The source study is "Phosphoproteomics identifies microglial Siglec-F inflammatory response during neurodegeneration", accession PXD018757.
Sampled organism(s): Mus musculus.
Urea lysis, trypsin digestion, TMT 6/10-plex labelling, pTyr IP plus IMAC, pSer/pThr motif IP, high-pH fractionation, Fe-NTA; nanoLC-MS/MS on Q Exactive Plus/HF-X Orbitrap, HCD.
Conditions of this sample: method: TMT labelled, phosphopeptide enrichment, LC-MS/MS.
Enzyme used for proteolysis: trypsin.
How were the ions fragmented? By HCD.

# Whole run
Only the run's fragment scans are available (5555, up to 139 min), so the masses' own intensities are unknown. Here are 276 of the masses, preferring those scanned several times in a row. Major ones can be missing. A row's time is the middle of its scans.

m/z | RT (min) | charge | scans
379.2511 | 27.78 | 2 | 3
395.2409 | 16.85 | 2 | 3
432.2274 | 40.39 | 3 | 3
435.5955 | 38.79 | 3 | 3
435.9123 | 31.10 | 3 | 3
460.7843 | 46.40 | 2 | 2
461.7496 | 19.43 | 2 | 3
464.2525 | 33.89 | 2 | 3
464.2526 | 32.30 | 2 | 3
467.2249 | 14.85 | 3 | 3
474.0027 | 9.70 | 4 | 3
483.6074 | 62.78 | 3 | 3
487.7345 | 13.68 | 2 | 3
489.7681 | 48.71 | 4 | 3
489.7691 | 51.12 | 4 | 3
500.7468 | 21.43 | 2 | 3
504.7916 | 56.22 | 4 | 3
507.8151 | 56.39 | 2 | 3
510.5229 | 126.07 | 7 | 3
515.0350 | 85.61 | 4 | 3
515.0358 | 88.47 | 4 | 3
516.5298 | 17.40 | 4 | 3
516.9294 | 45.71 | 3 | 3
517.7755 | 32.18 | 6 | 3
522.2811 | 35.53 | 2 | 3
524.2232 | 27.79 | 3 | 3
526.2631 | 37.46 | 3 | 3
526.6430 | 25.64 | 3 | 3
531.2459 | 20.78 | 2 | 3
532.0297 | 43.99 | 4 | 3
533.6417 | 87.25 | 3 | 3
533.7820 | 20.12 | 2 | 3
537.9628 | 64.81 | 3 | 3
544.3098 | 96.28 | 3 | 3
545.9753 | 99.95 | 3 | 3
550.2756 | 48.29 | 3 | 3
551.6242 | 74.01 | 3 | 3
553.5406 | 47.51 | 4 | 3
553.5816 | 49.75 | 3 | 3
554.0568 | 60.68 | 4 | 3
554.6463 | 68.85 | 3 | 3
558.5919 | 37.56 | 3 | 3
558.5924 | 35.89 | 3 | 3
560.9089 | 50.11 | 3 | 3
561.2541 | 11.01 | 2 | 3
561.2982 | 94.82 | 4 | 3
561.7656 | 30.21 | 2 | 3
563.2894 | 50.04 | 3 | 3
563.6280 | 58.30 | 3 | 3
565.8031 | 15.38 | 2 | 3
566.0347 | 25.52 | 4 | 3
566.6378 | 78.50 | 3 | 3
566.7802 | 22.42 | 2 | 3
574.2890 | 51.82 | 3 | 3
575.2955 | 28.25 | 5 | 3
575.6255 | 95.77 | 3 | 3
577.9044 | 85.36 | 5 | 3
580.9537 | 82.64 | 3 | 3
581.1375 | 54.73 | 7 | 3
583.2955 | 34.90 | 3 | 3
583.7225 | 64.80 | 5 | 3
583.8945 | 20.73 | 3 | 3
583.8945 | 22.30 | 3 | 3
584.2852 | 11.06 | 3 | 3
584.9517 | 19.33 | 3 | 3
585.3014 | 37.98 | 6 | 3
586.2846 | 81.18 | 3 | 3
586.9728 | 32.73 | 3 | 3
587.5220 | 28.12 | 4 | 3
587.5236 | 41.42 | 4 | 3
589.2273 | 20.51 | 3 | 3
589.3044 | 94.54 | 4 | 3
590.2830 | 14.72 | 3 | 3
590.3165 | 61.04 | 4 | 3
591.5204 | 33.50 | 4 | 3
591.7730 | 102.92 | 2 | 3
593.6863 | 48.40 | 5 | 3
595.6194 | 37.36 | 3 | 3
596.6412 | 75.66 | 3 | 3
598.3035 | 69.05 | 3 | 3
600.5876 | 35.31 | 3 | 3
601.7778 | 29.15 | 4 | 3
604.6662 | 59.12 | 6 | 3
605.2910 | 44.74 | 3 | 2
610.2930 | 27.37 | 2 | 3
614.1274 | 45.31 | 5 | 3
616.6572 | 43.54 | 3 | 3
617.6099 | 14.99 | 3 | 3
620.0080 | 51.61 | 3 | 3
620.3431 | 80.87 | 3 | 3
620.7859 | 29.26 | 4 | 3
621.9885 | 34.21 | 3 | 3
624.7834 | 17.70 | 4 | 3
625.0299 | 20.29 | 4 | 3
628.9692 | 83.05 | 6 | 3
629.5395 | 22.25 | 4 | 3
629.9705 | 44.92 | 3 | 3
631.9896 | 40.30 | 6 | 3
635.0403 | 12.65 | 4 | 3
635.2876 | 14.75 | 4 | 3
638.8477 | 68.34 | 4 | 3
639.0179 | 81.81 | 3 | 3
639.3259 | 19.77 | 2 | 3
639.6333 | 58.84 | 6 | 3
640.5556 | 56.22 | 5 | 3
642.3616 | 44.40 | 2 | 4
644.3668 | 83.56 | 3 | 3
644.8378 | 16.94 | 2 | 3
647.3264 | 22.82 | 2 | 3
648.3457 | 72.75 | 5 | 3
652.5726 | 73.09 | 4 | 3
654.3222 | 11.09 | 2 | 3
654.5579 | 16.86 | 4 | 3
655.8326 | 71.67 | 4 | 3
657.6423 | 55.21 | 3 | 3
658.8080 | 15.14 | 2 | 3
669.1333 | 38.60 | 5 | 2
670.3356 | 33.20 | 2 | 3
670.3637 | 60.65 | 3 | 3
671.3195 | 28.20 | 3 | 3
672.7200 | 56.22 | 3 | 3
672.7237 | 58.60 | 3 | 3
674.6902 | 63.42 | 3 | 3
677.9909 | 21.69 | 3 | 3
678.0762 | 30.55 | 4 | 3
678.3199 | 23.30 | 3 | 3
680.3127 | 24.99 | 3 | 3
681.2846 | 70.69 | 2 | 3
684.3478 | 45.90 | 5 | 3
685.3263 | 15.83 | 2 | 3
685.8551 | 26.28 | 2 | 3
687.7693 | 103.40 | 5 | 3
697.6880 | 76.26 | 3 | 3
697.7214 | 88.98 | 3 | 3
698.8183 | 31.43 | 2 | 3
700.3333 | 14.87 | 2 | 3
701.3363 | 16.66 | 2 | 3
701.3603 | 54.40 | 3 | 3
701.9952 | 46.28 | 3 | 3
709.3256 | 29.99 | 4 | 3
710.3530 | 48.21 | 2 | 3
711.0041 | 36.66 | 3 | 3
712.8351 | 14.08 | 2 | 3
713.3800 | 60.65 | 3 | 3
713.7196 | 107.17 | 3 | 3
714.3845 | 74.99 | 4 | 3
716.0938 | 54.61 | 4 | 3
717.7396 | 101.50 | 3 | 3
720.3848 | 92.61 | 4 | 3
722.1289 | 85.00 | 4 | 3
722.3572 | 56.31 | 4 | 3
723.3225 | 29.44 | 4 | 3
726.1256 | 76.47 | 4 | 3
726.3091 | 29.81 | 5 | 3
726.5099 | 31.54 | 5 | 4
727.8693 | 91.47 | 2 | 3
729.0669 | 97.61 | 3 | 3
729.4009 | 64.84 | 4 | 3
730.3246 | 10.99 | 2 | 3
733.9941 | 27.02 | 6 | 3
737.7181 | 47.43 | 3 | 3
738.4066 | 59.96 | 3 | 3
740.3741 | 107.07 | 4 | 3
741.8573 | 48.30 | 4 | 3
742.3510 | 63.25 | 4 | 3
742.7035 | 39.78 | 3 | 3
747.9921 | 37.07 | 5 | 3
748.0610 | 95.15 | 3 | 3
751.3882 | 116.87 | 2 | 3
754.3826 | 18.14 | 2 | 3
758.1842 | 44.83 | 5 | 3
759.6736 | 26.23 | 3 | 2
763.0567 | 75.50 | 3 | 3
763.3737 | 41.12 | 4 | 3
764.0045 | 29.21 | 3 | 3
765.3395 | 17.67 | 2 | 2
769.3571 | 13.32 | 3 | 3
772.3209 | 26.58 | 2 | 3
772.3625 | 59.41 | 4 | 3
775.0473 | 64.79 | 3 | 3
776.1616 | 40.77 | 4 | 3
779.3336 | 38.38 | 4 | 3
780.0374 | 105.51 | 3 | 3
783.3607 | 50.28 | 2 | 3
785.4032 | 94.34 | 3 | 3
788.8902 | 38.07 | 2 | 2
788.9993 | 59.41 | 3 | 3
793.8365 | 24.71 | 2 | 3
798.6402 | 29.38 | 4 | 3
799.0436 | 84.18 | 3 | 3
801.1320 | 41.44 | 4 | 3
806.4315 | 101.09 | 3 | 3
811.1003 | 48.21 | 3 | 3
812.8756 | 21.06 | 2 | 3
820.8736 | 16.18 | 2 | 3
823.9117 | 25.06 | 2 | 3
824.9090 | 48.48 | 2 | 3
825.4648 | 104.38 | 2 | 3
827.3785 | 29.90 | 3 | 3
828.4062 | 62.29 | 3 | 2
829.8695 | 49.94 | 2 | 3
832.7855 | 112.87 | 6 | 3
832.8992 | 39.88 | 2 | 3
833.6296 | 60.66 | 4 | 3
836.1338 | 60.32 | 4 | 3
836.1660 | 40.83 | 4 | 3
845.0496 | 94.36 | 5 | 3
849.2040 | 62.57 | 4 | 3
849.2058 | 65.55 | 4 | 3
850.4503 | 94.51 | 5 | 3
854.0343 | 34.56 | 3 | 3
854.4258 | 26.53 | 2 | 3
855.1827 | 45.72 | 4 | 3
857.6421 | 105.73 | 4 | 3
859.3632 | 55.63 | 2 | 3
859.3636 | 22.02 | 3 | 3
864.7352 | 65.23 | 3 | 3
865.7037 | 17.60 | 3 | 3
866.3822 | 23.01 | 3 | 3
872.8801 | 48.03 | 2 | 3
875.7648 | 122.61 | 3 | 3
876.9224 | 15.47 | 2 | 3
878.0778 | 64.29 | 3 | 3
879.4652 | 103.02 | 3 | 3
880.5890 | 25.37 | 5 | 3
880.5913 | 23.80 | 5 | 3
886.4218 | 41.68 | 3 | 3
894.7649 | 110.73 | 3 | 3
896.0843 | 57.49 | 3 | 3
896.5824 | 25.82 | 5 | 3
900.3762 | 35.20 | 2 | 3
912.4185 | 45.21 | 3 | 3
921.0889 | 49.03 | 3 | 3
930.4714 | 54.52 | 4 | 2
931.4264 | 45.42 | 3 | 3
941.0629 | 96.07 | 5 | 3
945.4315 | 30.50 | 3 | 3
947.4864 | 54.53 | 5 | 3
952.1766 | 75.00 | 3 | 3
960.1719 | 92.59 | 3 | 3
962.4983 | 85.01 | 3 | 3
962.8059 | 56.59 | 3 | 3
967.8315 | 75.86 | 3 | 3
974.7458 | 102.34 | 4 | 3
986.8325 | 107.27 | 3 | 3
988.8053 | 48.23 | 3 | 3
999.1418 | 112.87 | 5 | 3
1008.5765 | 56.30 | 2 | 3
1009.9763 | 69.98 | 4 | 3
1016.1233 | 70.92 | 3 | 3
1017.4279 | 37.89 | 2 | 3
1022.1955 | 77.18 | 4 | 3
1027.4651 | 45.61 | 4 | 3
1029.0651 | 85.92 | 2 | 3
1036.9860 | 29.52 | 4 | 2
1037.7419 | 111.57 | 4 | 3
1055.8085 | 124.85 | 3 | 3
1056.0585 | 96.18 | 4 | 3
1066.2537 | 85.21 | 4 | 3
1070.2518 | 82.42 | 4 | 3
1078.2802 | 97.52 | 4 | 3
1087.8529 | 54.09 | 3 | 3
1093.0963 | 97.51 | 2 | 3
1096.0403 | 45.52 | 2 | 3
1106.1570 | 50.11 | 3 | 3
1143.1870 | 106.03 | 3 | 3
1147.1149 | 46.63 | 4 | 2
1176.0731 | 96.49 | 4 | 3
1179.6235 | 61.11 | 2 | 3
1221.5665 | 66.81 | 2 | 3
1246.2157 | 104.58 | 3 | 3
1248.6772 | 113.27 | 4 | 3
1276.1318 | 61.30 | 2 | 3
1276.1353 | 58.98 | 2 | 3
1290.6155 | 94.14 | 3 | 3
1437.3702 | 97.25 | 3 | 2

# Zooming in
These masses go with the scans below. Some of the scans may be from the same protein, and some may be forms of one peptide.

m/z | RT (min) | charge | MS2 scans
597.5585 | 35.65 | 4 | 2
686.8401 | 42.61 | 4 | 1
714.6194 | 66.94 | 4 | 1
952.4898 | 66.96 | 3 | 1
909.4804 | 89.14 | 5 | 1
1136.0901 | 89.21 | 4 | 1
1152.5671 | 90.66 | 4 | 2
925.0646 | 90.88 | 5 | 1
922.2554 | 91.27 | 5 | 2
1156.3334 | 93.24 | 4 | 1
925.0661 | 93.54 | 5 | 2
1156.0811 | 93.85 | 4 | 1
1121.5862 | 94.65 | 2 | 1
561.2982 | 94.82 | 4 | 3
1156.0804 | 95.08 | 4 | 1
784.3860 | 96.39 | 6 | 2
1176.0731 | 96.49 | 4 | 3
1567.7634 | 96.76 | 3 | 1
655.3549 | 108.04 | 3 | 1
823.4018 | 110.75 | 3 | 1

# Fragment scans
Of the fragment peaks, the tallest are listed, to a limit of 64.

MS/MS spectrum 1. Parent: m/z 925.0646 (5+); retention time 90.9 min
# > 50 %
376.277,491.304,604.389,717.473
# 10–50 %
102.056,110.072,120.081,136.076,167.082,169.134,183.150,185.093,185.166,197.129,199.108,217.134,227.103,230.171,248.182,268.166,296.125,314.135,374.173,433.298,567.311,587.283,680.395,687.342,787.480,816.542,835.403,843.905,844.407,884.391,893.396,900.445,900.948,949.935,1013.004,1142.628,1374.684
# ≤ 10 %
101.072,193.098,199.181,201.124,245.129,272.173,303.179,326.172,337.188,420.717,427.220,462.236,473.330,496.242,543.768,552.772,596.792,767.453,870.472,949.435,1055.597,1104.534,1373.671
Possible peptides: {"(+229.16)-AEHIC(+57.02)T(+79.97)YSLSPSELPVASVEK(+229.16)DS(+79.97)PESPFEVIIDK(+229.16)": 0.25, "(+229.16)-AEHIC(+57.02)T(+79.97)YSLSPSELPVASVEK(+229.16)DSPES(+79.97)PFEVIIDK(+229.16)": 0.20, "(+229.16)-AEHIC(+57.02)TYS(+79.97)LSPSELPVASVEK(+229.16)DS(+79.97)PESPFEVIIDK(+229.16)": 0.15, "(+229.16)-AEHIC(+57.02)TYS(+79.97)LSPSELPVASVEK(+229.16)DSPES(+79.97)PFEVIIDK(+229.16)": 0.10, "anything else": 0.30}
Localization is not certain.
Protein: Reticulon-3 (Rtn3, Q9ES97), if the peptide is right
Assigned peaks (best match):
376.277: y1
491.304: y2
604.389: y3
717.473: y4
816.542: y5
567.311: b3
680.395: b4
420.717: b5(2+)
949.435: b14(2+)
462.236: b6-H3PO4(2+)
543.768: b7-H3PO4(2+)
587.283: b8-H3PO4(2+)
1373.671: b10-H3PO4
687.342: b10-H3PO4(2+)
843.905: b13-H3PO4(2+)
900.445: b14-H3PO4(2+)
167.082: internal-SP-H2O
169.134: internal-PV-CO
185.093: internal-SP
197.129: internal-PV
199.108: internal-PE-CO
201.124: internal-SL
217.134: internal-PF-CO
227.103: internal-PE
245.129: internal-PF
268.166: internal-PVA
296.125: internal-PSE-H2O
314.135: internal-PSE
374.173: internal-PFE
427.220: internal-PSEL
102.056: E immonium
110.072: H immonium
120.081: F immonium
136.076: Y immonium
230.171: tag ion
844.407: b13-H3PO4(2+) M+1
900.948: b14-H3PO4(2+) M+1
949.935: b14(2+) M+1
1374.684: b10-H3PO4 M+1

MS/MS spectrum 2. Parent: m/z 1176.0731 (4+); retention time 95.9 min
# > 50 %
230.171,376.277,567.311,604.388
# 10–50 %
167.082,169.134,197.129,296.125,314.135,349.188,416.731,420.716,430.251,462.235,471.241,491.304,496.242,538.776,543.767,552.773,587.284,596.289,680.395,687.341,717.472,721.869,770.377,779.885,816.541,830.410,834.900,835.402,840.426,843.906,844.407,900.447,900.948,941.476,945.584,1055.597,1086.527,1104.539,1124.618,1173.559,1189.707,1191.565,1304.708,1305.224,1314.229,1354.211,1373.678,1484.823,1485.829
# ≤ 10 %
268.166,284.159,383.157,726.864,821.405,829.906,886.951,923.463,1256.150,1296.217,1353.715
Possible peptides: {"(+229.16)-AEHIC(+57.02)TYSLS(+79.97)PSELPVASVEK(+229.16)DS(+79.97)PES(+79.97)PFEVIIDK(+229.16)": 0.75, "(+229.16)-AEHIC(+57.02)TYSLS(+79.97)PSELPVAS(+79.97)VEK(+229.16)DSPES(+79.97)PFEVIIDK(+229.16)": 0.15}
Localization is not certain.
Protein: Reticulon-3 (Rtn3, Q9ES97)
Assigned peaks (best match):
376.277: y1
491.304: y2
604.388: y3
717.472: y4
816.541: y5
945.584: y6
1189.707: y8
430.251: b2
567.311: b3
284.159: b3(2+)
680.395: b4
840.426: b5
420.716: b5(2+)
941.476: b6
471.241: b6(2+)
1104.539: b7
552.773: b7(2+)
1191.565: b8
596.289: b8(2+)
1484.823: y11-H3PO4
1353.715: y20-H3PO4(2+)
923.463: b6-H2O
462.235: b6-H2O(2+)
1086.527: b7-H2O
543.767: b7-H2O(2+)
1173.559: b8-H2O
587.284: b8-H2O(2+)
1373.678: b10-H3PO4
687.341: b10-H3PO4(2+)
843.906: b13-H3PO4(2+)
900.447: b14-H3PO4(2+)
169.134: internal-PV-CO
197.129: internal-PV
268.166: internal-PVA
296.125: internal-PSE-H2O
314.135: internal-PSE
230.171: tag ion
844.407: b13-H3PO4(2+) M+1
900.948: b14-H3PO4(2+) M+1
1354.211: y20-H3PO4(2+) M+1
1485.829: y11-H3PO4 M+1

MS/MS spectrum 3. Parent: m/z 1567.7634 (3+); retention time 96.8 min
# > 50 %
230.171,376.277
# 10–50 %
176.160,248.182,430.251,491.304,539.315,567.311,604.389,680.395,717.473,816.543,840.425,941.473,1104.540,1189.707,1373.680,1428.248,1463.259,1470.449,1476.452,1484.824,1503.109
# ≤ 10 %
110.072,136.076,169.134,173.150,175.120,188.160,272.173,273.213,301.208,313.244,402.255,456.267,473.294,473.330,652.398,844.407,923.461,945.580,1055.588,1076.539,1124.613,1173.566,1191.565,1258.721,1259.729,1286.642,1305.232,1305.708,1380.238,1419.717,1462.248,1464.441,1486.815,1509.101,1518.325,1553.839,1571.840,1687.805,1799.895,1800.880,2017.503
Possible peptides: {"(+229.16)-AEHIC(+57.02)TYSLS(+79.97)PSELPVASVEK(+229.16)DS(+79.97)PES(+79.97)PFEVIIDK(+229.16)": 0.50, "(+229.16)-AEHIC(+57.02)TYSLS(+79.97)PSELPVAS(+79.97)VEK(+229.16)DSPES(+79.97)PFEVIIDK(+229.16)": 0.30, "(+229.16)-AEHIC(+57.02)TYSLS(+79.97)PS(+79.97)ELPVASVEK(+229.16)DSPES(+79.97)PFEVIIDK(+229.16)": 0.05, "anything else": 0.15}
Localization is not certain.
Protein: Reticulon-3 (Rtn3, Q9ES97)
Assigned peaks (best match):
376.277: y1
491.304: y2
604.389: y3
717.473: y4
816.543: y5
945.580: y6
473.294: y6(2+)
1189.707: y8
301.208: b1
430.251: b2
567.311: b3
680.395: b4
840.425: b5
941.473: b6
1104.540: b7
1191.565: b8
1258.721: y9-H3PO4
1484.824: y11-H3PO4
923.461: b6-H2O
1173.566: b8-H2O
1286.642: b9-H2O
1373.680: b10-H3PO4
1799.895: b14-H3PO4
273.213: a1
402.255: a2
539.315: a3
652.398: a4
1076.539: a7
110.072: H immonium
136.076: Y immonium
230.171: tag ion
1259.729: y9-H3PO4 M+1

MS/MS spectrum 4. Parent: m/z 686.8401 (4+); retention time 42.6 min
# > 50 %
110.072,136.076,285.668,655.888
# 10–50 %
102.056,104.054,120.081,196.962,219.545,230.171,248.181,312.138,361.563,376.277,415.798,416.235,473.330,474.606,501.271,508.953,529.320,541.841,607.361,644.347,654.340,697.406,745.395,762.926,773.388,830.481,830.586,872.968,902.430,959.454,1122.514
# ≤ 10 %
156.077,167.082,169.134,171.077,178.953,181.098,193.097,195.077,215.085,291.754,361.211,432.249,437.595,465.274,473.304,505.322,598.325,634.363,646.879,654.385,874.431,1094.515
Possible peptides: {"(+229.16)-GELDEEGYMT(+79.97)PMHDK(+229.16)PK(+229.16)": 0.99}
Protein: Receptor tyrosine-protein kinase erbB-4 (Erbb4, Q61527)
Assigned peaks:
376.277: y1
473.330: y2
830.586: y3
415.798: y3(2+)
541.841: y5(2+)
361.563: y5(3+)
607.361: y6(2+)
655.888: y7(2+)
437.595: y7(3+)
416.235: b2
529.320: b3
644.347: b4
773.388: b5
902.430: b6
959.454: b7
1122.514: b8
646.879: y7-H2O(2+)
697.406: y8-H3PO4(2+)
762.926: y9-H3PO4(2+)
872.968: y11-H3PO4(2+)
745.395: a5
102.056: E immonium
104.054: M immonium
110.072: H immonium
136.076: Y immonium
230.171: tag ion

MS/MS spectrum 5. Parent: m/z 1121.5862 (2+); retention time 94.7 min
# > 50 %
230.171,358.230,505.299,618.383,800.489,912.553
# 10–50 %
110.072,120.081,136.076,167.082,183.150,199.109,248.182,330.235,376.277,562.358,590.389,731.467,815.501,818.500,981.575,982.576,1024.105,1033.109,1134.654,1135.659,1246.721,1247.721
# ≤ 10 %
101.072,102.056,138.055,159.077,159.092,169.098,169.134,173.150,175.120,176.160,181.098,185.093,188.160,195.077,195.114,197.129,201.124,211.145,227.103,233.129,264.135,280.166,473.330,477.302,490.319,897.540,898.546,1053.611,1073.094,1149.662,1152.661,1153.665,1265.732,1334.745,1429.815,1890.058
Possible peptides: {"(+229.16)-QFLIS(+79.97)PPAS(+79.97)PPVGWK(+229.16)": 0.99}
Protein: Calcipressin-1 (Rcan1, Q9JHG6) (or a close relative)
Assigned peaks:
376.277: y1
562.358: y2
815.501: y5
912.553: y6
358.230: b1
505.299: b2
618.383: b3
731.467: b4
981.575: y7-H3PO4
1149.662: y9-H3PO4
1246.721: y10-H3PO4
800.489: b5-H3PO4
897.540: b6-H3PO4
330.235: a1
477.302: a2
590.389: a3
169.098: internal-PA
169.134: internal-PV-CO
195.114: internal-PP
197.129: internal-PV
101.072: Q immonium
120.081: F immonium
159.092: W immonium
230.171: tag ion
982.576: y7-H3PO4 M+1

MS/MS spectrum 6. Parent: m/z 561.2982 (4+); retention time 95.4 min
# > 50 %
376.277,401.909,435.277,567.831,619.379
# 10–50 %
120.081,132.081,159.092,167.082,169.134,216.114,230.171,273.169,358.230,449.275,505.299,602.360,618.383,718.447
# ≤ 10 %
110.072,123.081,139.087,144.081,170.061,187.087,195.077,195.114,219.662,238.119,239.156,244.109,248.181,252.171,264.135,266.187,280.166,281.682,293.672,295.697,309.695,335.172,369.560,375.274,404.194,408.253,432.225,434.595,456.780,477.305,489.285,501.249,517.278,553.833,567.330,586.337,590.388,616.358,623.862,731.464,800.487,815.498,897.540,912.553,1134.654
The same neutral mass as scan 5, in a different charge state. The peaks in common include that scan's b1, b2, b3, b4, y1, y5 and y6.
Possible peptides: {"(+229.16)-QFLIS(+79.97)PPAS(+79.97)PPVGWK(+229.16)": 0.99}
Protein: Calcipressin-1 (Rcan1, Q9JHG6) (or a close relative)
Assigned peaks:
376.277: y1
281.682: y2(2+)
619.379: y3
718.447: y4
815.498: y5
408.253: y5(2+)
912.553: y6
456.780: y6(2+)
358.230: b1
505.299: b2
618.383: b3
731.464: b4
273.169: y2-NH3(2+)
623.862: y10-H3PO4(2+)
800.487: b5-H3PO4
897.540: b6-H3PO4
477.305: a2
590.388: a3
195.114: internal-PP
216.114: internal-GW-CO
244.109: internal-GW
120.081: F immonium
159.092: W immonium
230.171: tag ion

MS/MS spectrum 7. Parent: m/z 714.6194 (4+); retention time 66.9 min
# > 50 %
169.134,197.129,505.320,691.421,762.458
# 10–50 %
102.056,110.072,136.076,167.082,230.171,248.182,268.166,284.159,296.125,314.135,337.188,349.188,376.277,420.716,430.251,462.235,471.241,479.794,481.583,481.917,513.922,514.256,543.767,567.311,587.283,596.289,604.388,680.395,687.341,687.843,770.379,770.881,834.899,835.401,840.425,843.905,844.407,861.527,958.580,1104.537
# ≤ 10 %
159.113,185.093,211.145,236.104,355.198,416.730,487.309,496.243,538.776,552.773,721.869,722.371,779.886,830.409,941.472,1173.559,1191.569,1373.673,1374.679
Possible peptides: {"(+229.16)-AEHIC(+57.02)TYSLS(+79.97)PSELPVASVEK(+229.16)": 0.95}
Protein: Reticulon-3 (Rtn3, Q9ES97)
Assigned peaks:
376.277: y1
505.320: y2
604.388: y3
691.421: y4
762.458: y5
861.527: y6
958.580: y7
479.794: y7(2+)
430.251: b2
567.311: b3
284.159: b3(2+)
680.395: b4
840.425: b5
420.716: b5(2+)
941.472: b6
471.241: b6(2+)
1104.537: b7
552.773: b7(2+)
1191.569: b8
596.289: b8(2+)
487.309: y2-H2O
462.235: b6-H2O(2+)
543.767: b7-H2O(2+)
1173.559: b8-H2O
587.283: b8-H2O(2+)
1373.673: b10-H3PO4
687.341: b10-H3PO4(2+)
843.905: b13-H3PO4(2+)
167.082: internal-PS-H2O
169.134: internal-PV-CO
185.093: internal-PS
197.129: internal-PV
211.145: internal-LP
268.166: internal-PVA
296.125: internal-PSE-H2O
314.135: internal-PSE
355.198: internal-PVAS
102.056: E immonium
110.072: H immonium
136.076: Y immonium
230.171: tag ion
687.843: b10-H3PO4(2+) M+1
844.407: b13-H3PO4(2+) M+1
1374.679: b10-H3PO4 M+1

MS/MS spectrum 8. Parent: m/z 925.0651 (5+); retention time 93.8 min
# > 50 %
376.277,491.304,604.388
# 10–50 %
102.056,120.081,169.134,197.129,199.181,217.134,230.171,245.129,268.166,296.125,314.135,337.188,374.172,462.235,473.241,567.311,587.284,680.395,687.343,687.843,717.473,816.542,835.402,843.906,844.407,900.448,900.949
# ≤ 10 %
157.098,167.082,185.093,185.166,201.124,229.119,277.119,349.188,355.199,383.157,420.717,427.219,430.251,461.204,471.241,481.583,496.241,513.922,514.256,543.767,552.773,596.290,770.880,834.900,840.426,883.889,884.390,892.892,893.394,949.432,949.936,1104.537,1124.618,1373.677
Possible peptides: {"(+229.16)-AEHIC(+57.02)TYSLS(+79.97)PSELPVASVEK(+229.16)DS(+79.97)PESPFEVIIDK(+229.16)": 0.30, "(+229.16)-AEHIC(+57.02)TYSLS(+79.97)PSELPVASVEK(+229.16)DSPES(+79.97)PFEVIIDK(+229.16)": 0.20, "(+229.16)-AEHIC(+57.02)TYS(+79.97)LSPSELPVASVEK(+229.16)DS(+79.97)PESPFEVIIDK(+229.16)": 0.10, "(+229.16)-AEHIC(+57.02)TYS(+79.97)LSPSELPVASVEK(+229.16)DSPES(+79.97)PFEVIIDK(+229.16)": 0.10, "anything else": 0.30}
Localization is not certain.
Protein: Reticulon-3 (Rtn3, Q9ES97), if the peptide is right
Assigned peaks (best match):
376.277: y1
491.304: y2
604.388: y3
717.473: y4
816.542: y5
430.251: b2
567.311: b3
680.395: b4
840.426: b5
420.717: b5(2+)
471.241: b6(2+)
1104.537: b7
552.773: b7(2+)
596.290: b8(2+)
892.892: b13(2+)
949.432: b14(2+)
462.235: b6-H2O(2+)
543.767: b7-H2O(2+)
587.284: b8-H2O(2+)
1373.677: b10-H3PO4
687.343: b10-H3PO4(2+)
843.906: b13-H3PO4(2+)
883.889: b13-H2O(2+)
900.448: b14-H3PO4(2+)
157.098: internal-PS-CO
167.082: internal-PS-H2O
169.134: internal-PV-CO
185.093: internal-PS
197.129: internal-PV
201.124: internal-SL
217.134: internal-PF-CO
229.119: internal-VE
245.129: internal-PF
268.166: internal-PVA
277.119: internal-FE
296.125: internal-PSE-H2O
314.135: internal-PSE
355.199: internal-PVAS
374.172: internal-PFE
427.219: internal-PSEL
461.204: internal-ESPF
473.241: internal-PFEV
102.056: E immonium
120.081: F immonium
230.171: tag ion
687.843: b10-H3PO4(2+) M+1
844.407: b13-H3PO4(2+) M+1
884.390: b13-H2O(2+) M+1
893.394: b13(2+) M+1
900.949: b14-H3PO4(2+) M+1
949.936: b14(2+) M+1

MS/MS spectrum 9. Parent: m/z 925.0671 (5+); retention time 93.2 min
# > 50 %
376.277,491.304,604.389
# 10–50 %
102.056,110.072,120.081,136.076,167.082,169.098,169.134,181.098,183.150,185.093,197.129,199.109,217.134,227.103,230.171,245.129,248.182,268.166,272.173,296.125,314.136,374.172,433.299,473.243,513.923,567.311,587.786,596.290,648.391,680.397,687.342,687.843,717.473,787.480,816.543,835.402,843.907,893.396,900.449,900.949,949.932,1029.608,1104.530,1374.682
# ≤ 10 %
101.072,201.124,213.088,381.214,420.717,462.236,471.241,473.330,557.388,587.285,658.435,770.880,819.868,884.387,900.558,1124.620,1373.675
Possible peptides: {"(+229.16)-AEHIC(+57.02)TYSLS(+79.97)PSELPVASVEK(+229.16)DS(+79.97)PESPFEVIIDK(+229.16)": 0.30, "(+229.16)-AEHIC(+57.02)TYSLS(+79.97)PSELPVASVEK(+229.16)DSPES(+79.97)PFEVIIDK(+229.16)": 0.25, "(+229.16)-AEHIC(+57.02)TYS(+79.97)LSPSELPVASVEK(+229.16)DS(+79.97)PESPFEVIIDK(+229.16)": 0.10, "(+229.16)-AEHIC(+57.02)TYSLS(+79.97)PSELPVAS(+79.97)VEK(+229.16)DSPESPFEVIIDK(+229.16)": 0.10, "anything else": 0.25}
Localization is not certain.
Protein: Reticulon-3 (Rtn3, Q9ES97), if the peptide is right
Assigned peaks (best match):
376.277: y1
491.304: y2
604.389: y3
717.473: y4
816.543: y5
567.311: b3
680.397: b4
420.717: b5(2+)
471.241: b6(2+)
1104.530: b7
596.290: b8(2+)
462.236: b6-H2O(2+)
587.285: b8-H2O(2+)
1373.675: b10-H3PO4
687.342: b10-H3PO4(2+)
843.907: b13-H3PO4(2+)
900.449: b14-H3PO4(2+)
167.082: internal-PS-H2O
169.134: internal-PV-CO
185.093: internal-PS
197.129: internal-PV
199.109: internal-PE-CO
201.124: internal-SL
217.134: internal-PF-CO
227.103: internal-PE
245.129: internal-PF
268.166: internal-PVA
296.125: internal-PSE-H2O
314.136: internal-PSE
374.172: internal-PFE
473.243: internal-PFEV
102.056: E immonium
110.072: H immonium
120.081: F immonium
136.076: Y immonium
230.171: tag ion
587.786: b8-H2O(2+) M+1
687.843: b10-H3PO4(2+) M+1
900.949: b14-H3PO4(2+) M+1
1374.682: b10-H3PO4 M+1

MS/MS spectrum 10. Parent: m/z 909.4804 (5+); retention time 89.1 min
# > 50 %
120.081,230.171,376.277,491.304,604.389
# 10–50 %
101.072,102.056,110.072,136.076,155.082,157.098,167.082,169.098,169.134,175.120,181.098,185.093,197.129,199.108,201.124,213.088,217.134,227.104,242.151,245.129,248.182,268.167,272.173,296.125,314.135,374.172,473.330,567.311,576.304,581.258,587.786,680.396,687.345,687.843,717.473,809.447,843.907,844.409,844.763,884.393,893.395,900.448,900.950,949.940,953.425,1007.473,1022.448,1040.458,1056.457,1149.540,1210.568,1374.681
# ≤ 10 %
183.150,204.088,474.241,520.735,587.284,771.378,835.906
Possible peptides: {"(+229.16)-AEHIC(+57.02)T(+79.97)YSLSPSELPVASVEK(+229.16)DSPESPFEVIIDK(+229.16) selected as M+2": 0.55, "(+229.16)-AEHIC(+57.02)TYS(+79.97)LSPSELPVASVEK(+229.16)DSPESPFEVIIDK(+229.16) selected as M+2": 0.30, "(+229.16)-AEHIC(+57.02)TYSLS(+79.97)PSELPVASVEK(+229.16)DSPESPFEVIIDK(+229.16) selected as M+2": 0.05}
Localization is not certain.
Protein: Reticulon-3 (Rtn3, Q9ES97)
Assigned peaks (best match):
376.277: y1
491.304: y2
604.389: y3
717.473: y4
567.311: b3
680.396: b4
587.284: b8-H3PO4(2+)
687.345: b10-H3PO4(2+)
843.907: b13-H3PO4(2+)
900.448: b14-H3PO4(2+)
268.167: internal-PVA
296.125: internal-PSE-H2O
314.135: internal-PSE
374.172: internal-PFE
102.056: E immonium
110.072: H immonium
120.081: F immonium
136.076: Y immonium
230.171: tag ion
587.786: b8-H3PO4(2+) M+1
687.843: b10-H3PO4(2+) M+1
844.409: b13-H3PO4(2+) M+1
900.950: b14-H3PO4(2+) M+1

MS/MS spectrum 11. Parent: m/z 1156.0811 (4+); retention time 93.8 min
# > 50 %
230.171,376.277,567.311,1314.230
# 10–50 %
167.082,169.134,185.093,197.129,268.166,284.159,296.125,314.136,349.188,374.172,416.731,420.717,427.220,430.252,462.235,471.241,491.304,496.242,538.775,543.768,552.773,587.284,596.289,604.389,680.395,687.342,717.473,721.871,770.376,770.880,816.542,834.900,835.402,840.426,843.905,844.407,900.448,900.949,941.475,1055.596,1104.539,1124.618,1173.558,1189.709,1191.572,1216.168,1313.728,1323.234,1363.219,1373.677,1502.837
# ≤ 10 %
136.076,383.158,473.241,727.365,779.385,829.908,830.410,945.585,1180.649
Compared with scan 7, this peptide measures about 1765.85 Da heavier. Recurring here: that scan's b5(2+), b6, b6(2+), b7, b7(2+), b8, b8(2+) and y1.
Possible peptides: {"(+229.16)-AEHIC(+57.02)TYSLS(+79.97)PSELPVASVEK(+229.16)DS(+79.97)PESPFEVIIDK(+229.16)": 0.70, "(+229.16)-AEHIC(+57.02)TYSLS(+79.97)PSELPVAS(+79.97)VEK(+229.16)DSPESPFEVIIDK(+229.16)": 0.20, "(+229.16)-AEHIC(+57.02)TYSLS(+79.97)PSELPVASVEK(+229.16)DSPES(+79.97)PFEVIIDK(+229.16)": 0.10}
Localization is not certain.
Protein: Reticulon-3 (Rtn3, Q9ES97)
Assigned peaks (best match):
376.277: y1
491.304: y2
604.389: y3
717.473: y4
816.542: y5
945.585: y6
1189.709: y8
1502.837: y11
430.252: b2
567.311: b3
284.159: b3(2+)
680.395: b4
840.426: b5
420.717: b5(2+)
941.475: b6
471.241: b6(2+)
1104.539: b7
552.773: b7(2+)
1191.572: b8
596.289: b8(2+)
1313.728: y20-H3PO4(2+)
462.235: b6-H2O(2+)
543.768: b7-H2O(2+)
1173.558: b8-H2O
587.284: b8-H2O(2+)
1373.677: b10-H3PO4
687.342: b10-H3PO4(2+)
779.385: b12-H3PO4(2+)
843.905: b13-H3PO4(2+)
900.448: b14-H3PO4(2+)
167.082: internal-PS-H2O
169.134: internal-PV-CO
185.093: internal-PS
197.129: internal-PV
268.166: internal-PVA
296.125: internal-PSE-H2O
314.136: internal-PSE
374.172: internal-PFE
427.220: internal-PSEL
473.241: internal-PFEV
136.076: Y immonium
230.171: tag ion
844.407: b13-H3PO4(2+) M+1
900.949: b14-H3PO4(2+) M+1
1314.230: y20-H3PO4(2+) M+1

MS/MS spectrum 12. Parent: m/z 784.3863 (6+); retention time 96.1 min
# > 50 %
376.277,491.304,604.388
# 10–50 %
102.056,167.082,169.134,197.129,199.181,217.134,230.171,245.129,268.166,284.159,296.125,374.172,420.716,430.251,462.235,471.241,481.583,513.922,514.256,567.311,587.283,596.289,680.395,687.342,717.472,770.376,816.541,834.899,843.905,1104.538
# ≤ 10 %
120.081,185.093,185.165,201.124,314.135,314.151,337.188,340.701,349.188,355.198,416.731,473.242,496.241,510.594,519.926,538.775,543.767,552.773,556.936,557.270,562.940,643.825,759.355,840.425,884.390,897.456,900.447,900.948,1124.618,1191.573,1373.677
Relative to scan 7, the neutral mass is about 1845.83 Da heavier. Shared peaks include that scan's b5, b5(2+), b6(2+), b7, b7(2+), b8, b8(2+) and y1.
Possible peptides: {"(+229.16)-AEHIC(+57.02)TYSLS(+79.97)PSELPVASVEK(+229.16)DS(+79.97)PES(+79.97)PFEVIIDK(+229.16)": 0.50, "(+229.16)-AEHIC(+57.02)TYSLS(+79.97)PSELPVAS(+79.97)VEK(+229.16)DS(+79.97)PESPFEVIIDK(+229.16)": 0.15, "(+229.16)-AEHIC(+57.02)TYSLS(+79.97)PSELPVAS(+79.97)VEK(+229.16)DSPES(+79.97)PFEVIIDK(+229.16)": 0.10, "anything else": 0.25}
Localization is not certain.
Protein: Reticulon-3 (Rtn3, Q9ES97), if the peptide is right
Assigned peaks (best match):
376.277: y1
491.304: y2
604.388: y3
717.472: y4
816.541: y5
430.251: b2
567.311: b3
284.159: b3(2+)
680.395: b4
340.701: b4(2+)
840.425: b5
420.716: b5(2+)
471.241: b6(2+)
1104.538: b7
552.773: b7(2+)
1191.573: b8
596.289: b8(2+)
462.235: b6-H2O(2+)
543.767: b7-H2O(2+)
587.283: b8-H2O(2+)
643.825: b9-H2O(2+)
1373.677: b10-H3PO4
687.342: b10-H3PO4(2+)
843.905: b13-H3PO4(2+)
900.447: b14-H3PO4(2+)
167.082: internal-PS-H2O
169.134: internal-PV-CO
185.093: internal-PS
197.129: internal-PV
201.124: internal-SL
217.134: internal-PF-CO
245.129: internal-PF
268.166: internal-PVA
296.125: internal-PSE-H2O
314.135: internal-PSE
355.198: internal-PVAS
374.172: internal-PFE
473.242: internal-PFEV
102.056: E immonium
120.081: F immonium
230.171: tag ion
900.948: b14-H3PO4(2+) M+1

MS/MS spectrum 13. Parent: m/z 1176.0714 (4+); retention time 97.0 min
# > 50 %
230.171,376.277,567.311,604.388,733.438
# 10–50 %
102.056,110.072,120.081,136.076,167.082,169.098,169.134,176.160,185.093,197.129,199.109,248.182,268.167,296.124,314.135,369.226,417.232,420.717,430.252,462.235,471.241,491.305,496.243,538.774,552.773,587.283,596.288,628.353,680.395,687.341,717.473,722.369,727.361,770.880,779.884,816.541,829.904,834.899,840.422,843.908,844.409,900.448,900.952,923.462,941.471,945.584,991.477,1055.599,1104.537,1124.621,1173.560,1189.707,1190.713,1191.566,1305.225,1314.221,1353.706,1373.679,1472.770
Relative to scan 7, this peptide measures about 1845.81 Da heavier. Shared peaks include that scan's b5(2+), b6, b6(2+), b7, b7(2+), b8, b8(2+) and y1.
Possible peptides: {"(+229.16)-AEHIC(+57.02)TYSLS(+79.97)PSELPVASVEK(+229.16)DS(+79.97)PES(+79.97)PFEVIIDK(+229.16)": 0.65, "(+229.16)-AEHIC(+57.02)TYSLS(+79.97)PSELPVAS(+79.97)VEK(+229.16)DSPES(+79.97)PFEVIIDK(+229.16)": 0.15, "(+229.16)-AEHIC(+57.02)TYSLS(+79.97)PSELPVAS(+79.97)VEK(+229.16)DS(+79.97)PESPFEVIIDK(+229.16)": 0.15}
Localization is not certain.
Protein: Reticulon-3 (Rtn3, Q9ES97)
Assigned peaks (best match):
376.277: y1
491.305: y2
604.388: y3
717.473: y4
816.541: y5
945.584: y6
1189.707: y8
430.252: b2
567.311: b3
680.395: b4
840.422: b5
420.717: b5(2+)
941.471: b6
471.241: b6(2+)
1104.537: b7
552.773: b7(2+)
1191.566: b8
596.288: b8(2+)
1353.706: y20-H3PO4(2+)
923.462: b6-H2O
462.235: b6-H2O(2+)
1173.560: b8-H2O
587.283: b8-H2O(2+)
1373.679: b10-H3PO4
687.341: b10-H3PO4(2+)
843.908: b13-H3PO4(2+)
900.448: b14-H3PO4(2+)
167.082: internal-PS-H2O
169.134: internal-PV-CO
185.093: internal-PS
197.129: internal-PV
268.167: internal-PVA
296.124: internal-PSE-H2O
314.135: internal-PSE
102.056: E immonium
110.072: H immonium
120.081: F immonium
136.076: Y immonium
230.171: tag ion
844.409: b13-H3PO4(2+) M+1
900.952: b14-H3PO4(2+) M+1
1190.713: y8 M+1

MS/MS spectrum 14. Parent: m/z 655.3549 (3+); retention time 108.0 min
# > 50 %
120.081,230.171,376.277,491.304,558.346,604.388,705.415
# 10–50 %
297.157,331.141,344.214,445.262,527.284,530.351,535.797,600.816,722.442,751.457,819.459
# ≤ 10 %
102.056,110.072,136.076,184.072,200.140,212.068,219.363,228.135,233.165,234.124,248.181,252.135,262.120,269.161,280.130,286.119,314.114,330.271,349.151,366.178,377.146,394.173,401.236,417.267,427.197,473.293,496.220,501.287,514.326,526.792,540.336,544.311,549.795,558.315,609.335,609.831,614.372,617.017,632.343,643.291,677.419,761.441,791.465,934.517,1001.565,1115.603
Possible peptides: {"(+229.16)-NTLFNLS(+79.97)NFLDK(+229.16)": 0.99}
Protein: Clathrin coat assembly protein AP180 (Snap91, Q61548) (or a close relative)
Assigned peaks:
376.277: y1
491.304: y2
604.388: y3
751.457: y4
344.214: b1
445.262: b2
558.346: b3
705.415: b4
819.459: b5
473.293: y2-H2O
934.517: y6-H3PO4
540.336: b3-H2O
1001.565: b7-H3PO4
1115.603: b8-H3PO4
417.267: a2
530.351: a3
677.419: a4
791.465: a5
200.140: internal-NL-CO
228.135: internal-NL
234.124: internal-FN-CO
262.120: internal-FN
120.081: F immonium
230.171: tag ion

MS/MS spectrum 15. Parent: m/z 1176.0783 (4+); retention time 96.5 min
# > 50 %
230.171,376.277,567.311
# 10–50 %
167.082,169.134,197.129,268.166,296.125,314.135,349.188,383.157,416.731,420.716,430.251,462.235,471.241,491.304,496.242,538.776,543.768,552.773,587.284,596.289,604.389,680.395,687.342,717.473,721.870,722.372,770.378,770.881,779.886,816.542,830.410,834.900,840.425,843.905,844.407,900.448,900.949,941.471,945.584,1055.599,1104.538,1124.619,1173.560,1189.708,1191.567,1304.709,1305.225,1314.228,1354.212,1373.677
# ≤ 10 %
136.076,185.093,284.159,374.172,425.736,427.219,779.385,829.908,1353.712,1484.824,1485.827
Against scan 7, the neutral mass is about 1845.84 Da heavier. Shared peaks include that scan's b5(2+), b6, b6(2+), b7, b7(2+), b8, b8(2+) and y1.
Possible peptides: {"(+229.16)-AEHIC(+57.02)TYSLS(+79.97)PSELPVASVEK(+229.16)DS(+79.97)PES(+79.97)PFEVIIDK(+229.16)": 0.75, "(+229.16)-AEHIC(+57.02)TYSLS(+79.97)PSELPVAS(+79.97)VEK(+229.16)DSPES(+79.97)PFEVIIDK(+229.16)": 0.15, "(+229.16)-AEHIC(+57.02)TYSLS(+79.97)PSELPVAS(+79.97)VEK(+229.16)DS(+79.97)PESPFEVIIDK(+229.16)": 0.05}
Localization is not certain.
Protein: Reticulon-3 (Rtn3, Q9ES97)
Assigned peaks (best match):
376.277: y1
491.304: y2
604.389: y3
717.473: y4
816.542: y5
945.584: y6
1189.708: y8
430.251: b2
567.311: b3
284.159: b3(2+)
680.395: b4
840.425: b5
420.716: b5(2+)
941.471: b6
471.241: b6(2+)
1104.538: b7
552.773: b7(2+)
1191.567: b8
596.289: b8(2+)
1484.824: y11-H3PO4
1353.712: y20-H3PO4(2+)
462.235: b6-H2O(2+)
543.768: b7-H2O(2+)
1173.560: b8-H2O
587.284: b8-H2O(2+)
1373.677: b10-H3PO4
687.342: b10-H3PO4(2+)
779.385: b12-H3PO4(2+)
843.905: b13-H3PO4(2+)
900.448: b14-H3PO4(2+)
167.082: internal-PS-H2O
169.134: internal-PV-CO
185.093: internal-PS
197.129: internal-PV
268.166: internal-PVA
296.125: internal-PSE-H2O
314.135: internal-PSE
374.172: internal-PFE
427.219: internal-PSEL
136.076: Y immonium
230.171: tag ion
779.886: b12-H3PO4(2+) M+1
844.407: b13-H3PO4(2+) M+1
900.949: b14-H3PO4(2+) M+1
1354.212: y20-H3PO4(2+) M+1
1485.827: y11-H3PO4 M+1

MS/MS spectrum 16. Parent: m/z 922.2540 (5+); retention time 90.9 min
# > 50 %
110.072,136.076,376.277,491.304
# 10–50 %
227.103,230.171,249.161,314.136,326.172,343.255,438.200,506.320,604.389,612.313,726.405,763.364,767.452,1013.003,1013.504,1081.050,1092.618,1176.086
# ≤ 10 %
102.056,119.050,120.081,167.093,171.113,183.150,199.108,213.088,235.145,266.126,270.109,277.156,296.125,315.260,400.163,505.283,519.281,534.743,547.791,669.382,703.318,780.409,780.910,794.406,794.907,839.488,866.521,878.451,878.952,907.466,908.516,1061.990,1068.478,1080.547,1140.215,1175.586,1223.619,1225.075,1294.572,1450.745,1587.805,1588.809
Possible peptides: {"(+229.16)-LYYGLS(+79.97)EGEVAGHPAGPDPLDPTDLNGAHFDPEVYLDK(+229.16)": 0.90}
Protein: Vacuolar protein sorting-associated protein 51 homolog (Vps51, Q3UVL4)
Assigned peaks:
376.277: y1
491.304: y2
604.389: y3
767.452: y4
866.521: y5
1092.618: y7
1080.547: y17(2+)
343.255: b1
506.320: b2
669.382: b3
726.405: b4
839.488: b5
1061.990: b18(2+)
908.516: b6-H3PO4
1223.619: b9-H3PO4
1450.745: b12-H3PO4
1587.805: b13-H3PO4
794.406: b13-H3PO4(2+)
878.451: b15-H3PO4(2+)
1013.003: b18-H3PO4(2+)
1175.586: b21-H3PO4(2+)
315.260: a1
171.113: internal-GL
199.108: internal-PT
213.088: internal-PD
227.103: internal-PE
249.161: internal-YL-CO
266.126: internal-AGH
270.109: internal-GPD
277.156: internal-YL
296.125: internal-DPT-H2O
314.136: internal-DPT
326.172: internal-DPL
400.163: internal-HFD
438.200: internal-PAGPD
102.056: E immonium
110.072: H immonium
120.081: F immonium
136.076: Y immonium
230.171: tag ion
794.907: b13-H3PO4(2+) M+1
878.952: b15-H3PO4(2+) M+1
1013.504: b18-H3PO4(2+) M+1
1081.050: y17(2+) M+1
1176.086: b21-H3PO4(2+) M+1
1588.809: b13-H3PO4 M+1

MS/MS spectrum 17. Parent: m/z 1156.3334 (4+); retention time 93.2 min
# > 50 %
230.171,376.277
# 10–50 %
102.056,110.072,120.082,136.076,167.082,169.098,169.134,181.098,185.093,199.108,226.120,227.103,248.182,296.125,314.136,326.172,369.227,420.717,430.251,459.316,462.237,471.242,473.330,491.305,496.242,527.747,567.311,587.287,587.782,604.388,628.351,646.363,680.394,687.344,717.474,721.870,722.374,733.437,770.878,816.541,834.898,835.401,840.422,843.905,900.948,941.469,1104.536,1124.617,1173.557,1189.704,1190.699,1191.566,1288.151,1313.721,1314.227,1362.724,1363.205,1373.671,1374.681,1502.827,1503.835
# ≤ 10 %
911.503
Possible peptides: {"(+229.16)-AEHIC(+57.02)TYSLS(+79.97)PSELPVASVEK(+229.16)DS(+79.97)PESPFEVIIDK(+229.16) selected as M+1": 0.60, "(+229.16)-AEHIC(+57.02)TYSLS(+79.97)PSELPVAS(+79.97)VEK(+229.16)DSPESPFEVIIDK(+229.16) selected as M+1": 0.15, "(+229.16)-AEHIC(+57.02)TYSLS(+79.97)PSELPVASVEK(+229.16)DSPES(+79.97)PFEVIIDK(+229.16) selected as M+1": 0.15}
Localization is not certain.
Protein: Reticulon-3 (Rtn3, Q9ES97)
Assigned peaks (best match):
376.277: y1
491.305: y2
604.388: y3
717.474: y4
816.541: y5
1189.704: y8
1502.827: y11
1362.724: y20(2+)
430.251: b2
567.311: b3
680.394: b4
840.422: b5
420.717: b5(2+)
941.469: b6
471.242: b6(2+)
1104.536: b7
1191.566: b8
1313.721: y20-H3PO4(2+)
462.237: b6-H2O(2+)
1173.557: b8-H2O
587.287: b8-H2O(2+)
1373.671: b10-H3PO4
687.344: b10-H3PO4(2+)
843.905: b13-H3PO4(2+)
167.082: internal-PS-H2O
185.093: internal-PS
199.108: internal-PE-CO
227.103: internal-PE
296.125: internal-PSE-H2O
314.136: internal-PSE
102.056: E immonium
110.072: H immonium
120.082: F immonium
136.076: Y immonium
230.171: tag ion
1190.699: y8 M+1
1314.227: y20-H3PO4(2+) M+1
1374.681: b10-H3PO4 M+1
1503.835: y11 M+1

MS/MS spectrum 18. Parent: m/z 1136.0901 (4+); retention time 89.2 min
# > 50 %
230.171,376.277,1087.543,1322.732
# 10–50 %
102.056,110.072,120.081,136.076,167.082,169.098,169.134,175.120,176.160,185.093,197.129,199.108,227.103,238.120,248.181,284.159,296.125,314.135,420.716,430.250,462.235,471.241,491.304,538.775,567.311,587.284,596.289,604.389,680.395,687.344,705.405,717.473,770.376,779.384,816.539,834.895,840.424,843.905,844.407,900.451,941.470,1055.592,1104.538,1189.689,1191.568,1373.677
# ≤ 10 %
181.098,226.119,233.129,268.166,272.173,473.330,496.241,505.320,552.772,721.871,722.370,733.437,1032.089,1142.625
Relative to scan 7, the neutral mass is about 1685.88 Da heavier. Recurring here: that scan's b5(2+), b6, b6(2+), b7, b7(2+), b8, b8(2+) and y1. Moved by the same mass, divided by the ion's charge: scan 7's y7(2+) to 1322.732 (y20(2+) here).
Possible peptides: {"(+229.16)-AEHIC(+57.02)TYSLS(+79.97)PSELPVASVEK(+229.16)DSPESPFEVIIDK(+229.16)": 0.95}
Protein: Reticulon-3 (Rtn3, Q9ES97)
Assigned peaks:
376.277: y1
491.304: y2
604.389: y3
717.473: y4
816.539: y5
1322.732: y20(2+)
430.250: b2
567.311: b3
284.159: b3(2+)
680.395: b4
840.424: b5
420.716: b5(2+)
941.470: b6
471.241: b6(2+)
1104.538: b7
552.772: b7(2+)
1191.568: b8
596.289: b8(2+)
462.235: b6-H2O(2+)
587.284: b8-H2O(2+)
1373.677: b10-H3PO4
687.344: b10-H3PO4(2+)
779.384: b12-H3PO4(2+)
843.905: b13-H3PO4(2+)
900.451: b14-H3PO4(2+)
167.082: internal-PS-H2O
169.134: internal-PV-CO
185.093: internal-PS
197.129: internal-PV
199.108: internal-PE-CO
227.103: internal-PE
268.166: internal-PVA
296.125: internal-PSE-H2O
314.135: internal-PSE
102.056: E immonium
110.072: H immonium
120.081: F immonium
136.076: Y immonium
230.171: tag ion
844.407: b13-H3PO4(2+) M+1

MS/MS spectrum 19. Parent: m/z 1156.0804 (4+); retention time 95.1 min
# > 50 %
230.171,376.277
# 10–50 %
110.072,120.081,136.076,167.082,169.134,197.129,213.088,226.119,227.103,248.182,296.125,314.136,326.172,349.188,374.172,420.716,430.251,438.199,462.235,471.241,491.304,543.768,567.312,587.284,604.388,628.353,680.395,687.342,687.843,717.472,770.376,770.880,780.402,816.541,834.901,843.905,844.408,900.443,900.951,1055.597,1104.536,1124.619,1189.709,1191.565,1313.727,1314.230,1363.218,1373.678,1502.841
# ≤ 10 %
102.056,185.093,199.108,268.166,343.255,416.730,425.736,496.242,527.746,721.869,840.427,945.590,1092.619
Relative to scan 18, this peptide measures about 79.96 Da heavier. Recurring here: that scan's b6(2+), b7, b8, y1, y2, y3, y4 and y5.
Possible peptides: {"(+229.16)-AEHIC(+57.02)TYSLS(+79.97)PSELPVASVEK(+229.16)DS(+79.97)PESPFEVIIDK(+229.16)": 0.50, "(+229.16)-AEHIC(+57.02)TYSLS(+79.97)PSELPVAS(+79.97)VEK(+229.16)DSPESPFEVIIDK(+229.16)": 0.15, "(+229.16)-AEHIC(+57.02)TYSLS(+79.97)PSELPVASVEK(+229.16)DSPES(+79.97)PFEVIIDK(+229.16)": 0.10, "(+229.16)-AEHIC(+57.02)TYS(+79.97)LSPSELPVASVEK(+229.16)DS(+79.97)PESPFEVIIDK(+229.16)": 0.10, "anything else": 0.15}
Localization is not certain.
Protein: Reticulon-3 (Rtn3, Q9ES97)
Assigned peaks (best match):
376.277: y1
491.304: y2
604.388: y3
717.472: y4
816.541: y5
945.590: y6
1189.709: y8
1502.841: y11
430.251: b2
567.312: b3
680.395: b4
840.427: b5
420.716: b5(2+)
471.241: b6(2+)
1104.536: b7
1191.565: b8
1313.727: y20-H3PO4(2+)
462.235: b6-H2O(2+)
543.768: b7-H2O(2+)
587.284: b8-H2O(2+)
1373.678: b10-H3PO4
687.342: b10-H3PO4(2+)
843.905: b13-H3PO4(2+)
900.443: b14-H3PO4(2+)
167.082: internal-PS-H2O
169.134: internal-PV-CO
185.093: internal-PS
197.129: internal-PV
199.108: internal-PE-CO
227.103: internal-PE
268.166: internal-PVA
296.125: internal-PSE-H2O
314.136: internal-PSE
374.172: internal-PFE
102.056: E immonium
110.072: H immonium
120.081: F immonium
136.076: Y immonium
230.171: tag ion
687.843: b10-H3PO4(2+) M+1
844.408: b13-H3PO4(2+) M+1
900.951: b14-H3PO4(2+) M+1
1314.230: y20-H3PO4(2+) M+1

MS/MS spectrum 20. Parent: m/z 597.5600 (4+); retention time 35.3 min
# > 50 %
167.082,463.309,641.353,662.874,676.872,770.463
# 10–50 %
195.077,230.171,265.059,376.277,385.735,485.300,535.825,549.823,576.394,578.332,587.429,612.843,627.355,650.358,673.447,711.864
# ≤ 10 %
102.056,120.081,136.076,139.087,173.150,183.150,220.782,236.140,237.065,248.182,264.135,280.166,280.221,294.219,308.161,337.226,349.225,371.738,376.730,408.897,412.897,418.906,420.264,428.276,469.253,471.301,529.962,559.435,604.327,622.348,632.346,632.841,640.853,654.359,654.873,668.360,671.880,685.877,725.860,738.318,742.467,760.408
Possible peptides: {"(+229.16)-K(+229.16)PGNNEGS(+79.97)GAPS(+79.97)PLSK(+229.16)": 0.99}
Protein: Clathrin coat assembly protein AP180 (Snap91, Q61548)
Assigned peaks:
376.277: y1
463.309: y2
576.394: y3
673.447: y4
337.226: y4(2+)
469.253: y6(2+)
587.429: b1
294.219: b1(2+)
428.276: b4(2+)
485.300: b5(2+)
549.823: b6(2+)
578.332: b7(2+)
725.860: b10(2+)
742.467: y5-H3PO4
371.738: y5-H3PO4(2+)
420.264: y6-H3PO4(2+)
612.843: b8-H3PO4(2+)
641.353: b9-H3PO4(2+)
676.872: b10-H3PO4(2+)
559.435: a1
237.065: internal-PS(+79.97)-CO
265.059: internal-PS(+79.97)
102.056: E immonium
230.171: tag ion

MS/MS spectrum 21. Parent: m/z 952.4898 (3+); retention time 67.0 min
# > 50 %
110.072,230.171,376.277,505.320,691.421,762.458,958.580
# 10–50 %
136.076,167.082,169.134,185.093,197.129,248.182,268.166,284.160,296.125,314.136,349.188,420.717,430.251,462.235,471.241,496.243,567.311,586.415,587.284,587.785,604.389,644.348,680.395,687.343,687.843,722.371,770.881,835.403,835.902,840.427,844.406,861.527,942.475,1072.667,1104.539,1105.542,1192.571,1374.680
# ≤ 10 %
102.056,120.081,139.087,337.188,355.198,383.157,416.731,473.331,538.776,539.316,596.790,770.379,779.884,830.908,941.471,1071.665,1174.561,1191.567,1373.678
The same neutral mass as scan 7, at another charge and at about the same time. The peaks in common include scan 7's b8, y1, y2, y3, y4, y5, y6 and y7.
Possible peptides: {"(+229.16)-AEHIC(+57.02)TYSLS(+79.97)PSELPVASVEK(+229.16)": 0.75, "(+229.16)-AEHIC(+57.02)TYS(+79.97)LSPSELPVASVEK(+229.16)": 0.25}
Localization is not certain.
Protein: Reticulon-3 (Rtn3, Q9ES97)
Assigned peaks (best match):
376.277: y1
505.320: y2
604.389: y3
691.421: y4
762.458: y5
861.527: y6
958.580: y7
1071.665: y8
430.251: b2
567.311: b3
284.160: b3(2+)
680.395: b4
840.427: b5
420.717: b5(2+)
941.471: b6
471.241: b6(2+)
1104.539: b7
1191.567: b8
462.235: b6-H2O(2+)
587.284: b8-H2O(2+)
1373.678: b10-H3PO4
687.343: b10-H3PO4(2+)
539.316: a3
167.082: internal-PS-H2O
169.134: internal-PV-CO
185.093: internal-PS
197.129: internal-PV
268.166: internal-PVA
296.125: internal-PSE-H2O
314.136: internal-PSE
355.198: internal-PVAS
102.056: E immonium
110.072: H immonium
136.076: Y immonium
230.171: tag ion
587.785: b8-H2O(2+) M+1
942.475: b6 M+1
1072.667: y8 M+1
1105.542: b7 M+1
1192.571: b8 M+1

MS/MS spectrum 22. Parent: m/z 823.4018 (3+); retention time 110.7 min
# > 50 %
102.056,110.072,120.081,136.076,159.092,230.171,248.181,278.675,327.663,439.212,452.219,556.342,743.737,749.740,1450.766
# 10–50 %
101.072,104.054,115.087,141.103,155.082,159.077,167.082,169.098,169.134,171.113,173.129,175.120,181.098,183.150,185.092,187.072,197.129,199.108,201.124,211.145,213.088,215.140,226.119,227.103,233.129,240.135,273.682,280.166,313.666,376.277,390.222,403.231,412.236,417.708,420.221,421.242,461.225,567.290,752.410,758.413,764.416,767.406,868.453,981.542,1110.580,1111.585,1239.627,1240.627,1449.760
Possible peptides: {"(+229.16)-SRT(+79.97)PT(+79.97)SPLEELTSLFTSGR": 0.50, "(+229.16)-SRT(+79.97)PTS(+79.97)PLEELTSLFTSGR": 0.40, "(+229.16)-S(+79.97)RTPT(+79.97)SPLEELTSLFTSGR": 0.05}
Localization is not certain.
Protein: Neuronal tyrosine-phosphorylated phosphoinositide-3-kinase adapter 2 (Nyap2, Q8BM65)
Assigned peaks (best match):
175.120: y1
420.221: y4
567.290: y5
767.406: y7
868.453: y8
981.542: y9
1110.580: y10
1239.627: y11
1449.760: y13
327.663: b3(2+)
556.342: b3-H3PO4
278.675: b3-H3PO4(2+)
417.708: b5-H3PO4(2+)
461.225: b6-H3PO4(2+)
102.056: E immonium
120.081: F immonium
230.171: tag ion
1111.585: y10 M+1
1240.627: y11 M+1

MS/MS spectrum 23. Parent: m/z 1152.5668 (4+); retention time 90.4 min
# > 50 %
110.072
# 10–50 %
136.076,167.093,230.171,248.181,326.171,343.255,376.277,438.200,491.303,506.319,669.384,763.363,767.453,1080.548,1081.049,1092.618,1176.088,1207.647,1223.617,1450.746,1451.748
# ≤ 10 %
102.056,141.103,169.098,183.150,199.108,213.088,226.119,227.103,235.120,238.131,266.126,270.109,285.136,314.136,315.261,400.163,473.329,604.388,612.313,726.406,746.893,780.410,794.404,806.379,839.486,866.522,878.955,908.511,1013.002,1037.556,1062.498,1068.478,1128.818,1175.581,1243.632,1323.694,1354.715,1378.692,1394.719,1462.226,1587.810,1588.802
Same neutral mass as scan 16, in a different charge state. Recurring here: scan 16's b5, y1, y2, y3, y4, y5, y7 and y17(2+).
Possible peptides: {"(+229.16)-LYYGLS(+79.97)EGEVAGHPAGPDPLDPTDLNGAHFDPEVYLDK(+229.16)": 0.99}
Protein: Vacuolar protein sorting-associated protein 51 homolog (Vps51, Q3UVL4)
Assigned peaks:
376.277: y1
491.303: y2
604.388: y3
767.453: y4
866.522: y5
1092.618: y7
1207.647: y8
1354.715: y9
1080.548: y17(2+)
343.255: b1
506.319: b2
669.384: b3
726.406: b4
839.486: b5
908.511: b6-H3PO4
1037.556: b7-H3PO4
1223.617: b9-H3PO4
1450.746: b12-H3PO4
1587.810: b13-H3PO4
794.404: b13-H3PO4(2+)
1013.002: b18-H3PO4(2+)
1175.581: b21-H3PO4(2+)
315.261: a1
141.103: internal-PA-CO
169.098: internal-PA
199.108: internal-PT
213.088: internal-PD
226.119: internal-PAG
227.103: internal-PE
235.120: internal-HP
266.126: internal-AGH
270.109: internal-GPD
285.136: internal-HF
314.136: internal-DPT
326.171: internal-DPL
400.163: internal-HFD
438.200: internal-PAGPD
102.056: E immonium
110.072: H immonium
136.076: Y immonium
230.171: tag ion
1081.049: y17(2+) M+1
1176.088: b21-H3PO4(2+) M+1
1451.748: b12-H3PO4 M+1
1588.802: b13-H3PO4 M+1

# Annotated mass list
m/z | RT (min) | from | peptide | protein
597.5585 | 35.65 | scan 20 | (+229.16)-K(+229.16)PGNNEGS(+79.97)GAPS(+79.97)PLSK(+229.16) | Snap91
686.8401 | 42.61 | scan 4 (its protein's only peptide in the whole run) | (+229.16)-GELDEEGYMT(+79.97)PMHDK(+229.16)PK(+229.16) | Erbb4 (rests on one peptide)
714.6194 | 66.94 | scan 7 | (+229.16)-AEHIC(+57.02)TYSLS(+79.97)PSELPVASVEK(+229.16) | Rtn3
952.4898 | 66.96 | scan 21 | (+229.16)-AEHIC(+57.02)TYSLS(+79.97)PSELPVASVEK(+229.16) (site uncertain) | Rtn3
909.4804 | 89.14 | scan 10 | (+229.16)-AEHIC(+57.02)T(+79.97)YSLSPSELPVASVEK(+229.16)DSPESPFEVIIDK(+229.16) selected as M+2 (site uncertain) | Rtn3
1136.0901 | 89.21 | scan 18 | (+229.16)-AEHIC(+57.02)TYSLS(+79.97)PSELPVASVEK(+229.16)DSPESPFEVIIDK(+229.16) | Rtn3
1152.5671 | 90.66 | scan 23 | (+229.16)-LYYGLS(+79.97)EGEVAGHPAGPDPLDPTDLNGAHFDPEVYLDK(+229.16) | Vps51
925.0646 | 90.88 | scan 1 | (+229.16)-AEHIC(+57.02)T(+79.97)YSLSPSELPVASVEK(+229.16)DS(+79.97)PESPFEVIIDK(+229.16) (only a guess) | Rtn3, if the peptide is right
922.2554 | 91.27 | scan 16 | (+229.16)-LYYGLS(+79.97)EGEVAGHPAGPDPLDPTDLNGAHFDPEVYLDK(+229.16) | Vps51
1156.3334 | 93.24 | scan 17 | (+229.16)-AEHIC(+57.02)TYSLS(+79.97)PSELPVASVEK(+229.16)DS(+79.97)PESPFEVIIDK(+229.16) selected as M+1 (site uncertain) | Rtn3
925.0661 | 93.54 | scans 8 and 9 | (+229.16)-AEHIC(+57.02)TYSLS(+79.97)PSELPVASVEK(+229.16)DS(+79.97)PESPFEVIIDK(+229.16) (only a guess) | Rtn3, if the peptide is right
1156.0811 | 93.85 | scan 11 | (+229.16)-AEHIC(+57.02)TYSLS(+79.97)PSELPVASVEK(+229.16)DS(+79.97)PESPFEVIIDK(+229.16) (site uncertain) | Rtn3
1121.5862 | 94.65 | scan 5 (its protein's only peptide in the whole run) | (+229.16)-QFLIS(+79.97)PPAS(+79.97)PPVGWK(+229.16) | Rcan1 (or a close relative) (rests on one peptide)
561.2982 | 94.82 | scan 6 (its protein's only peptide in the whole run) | (+229.16)-QFLIS(+79.97)PPAS(+79.97)PPVGWK(+229.16) | Rcan1 (or a close relative) (rests on one peptide)
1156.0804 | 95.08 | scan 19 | (+229.16)-AEHIC(+57.02)TYSLS(+79.97)PSELPVASVEK(+229.16)DS(+79.97)PESPFEVIIDK(+229.16) (site uncertain) | Rtn3
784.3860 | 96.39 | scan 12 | (+229.16)-AEHIC(+57.02)TYSLS(+79.97)PSELPVASVEK(+229.16)DS(+79.97)PES(+79.97)PFEVIIDK(+229.16) (uncertain) | Rtn3, if the peptide is right
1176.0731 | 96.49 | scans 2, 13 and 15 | (+229.16)-AEHIC(+57.02)TYSLS(+79.97)PSELPVASVEK(+229.16)DS(+79.97)PES(+79.97)PFEVIIDK(+229.16) (site uncertain) | Rtn3
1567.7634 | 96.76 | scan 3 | (+229.16)-AEHIC(+57.02)TYSLS(+79.97)PSELPVASVEK(+229.16)DS(+79.97)PES(+79.97)PFEVIIDK(+229.16) (site uncertain) | Rtn3
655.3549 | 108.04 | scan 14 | (+229.16)-NTLFNLS(+79.97)NFLDK(+229.16) | Snap91 (or a close relative)
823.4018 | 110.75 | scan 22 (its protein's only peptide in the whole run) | (+229.16)-SRT(+79.97)PT(+79.97)SPLEELTSLFTSGR (site uncertain) | Nyap2 (rests on one peptide)

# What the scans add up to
- Scans 2, 3, 7, 10, 11, 13, 15, 17, 18, 19 and 21: 2 peptides of Reticulon-3 (Rtn3, Q9ES97). These scans cover residues 208-241 of its 964 residues. Scans 1, 8, 9 and 12 may belong here too.
- Scans 14 and 20: 2 peptides of Clathrin coat assembly protein AP180 (Snap91, Q61548). These scans cover residues 101-112 and 289-304 of its 901 residues. 1 of the peptides could also come from a close relative.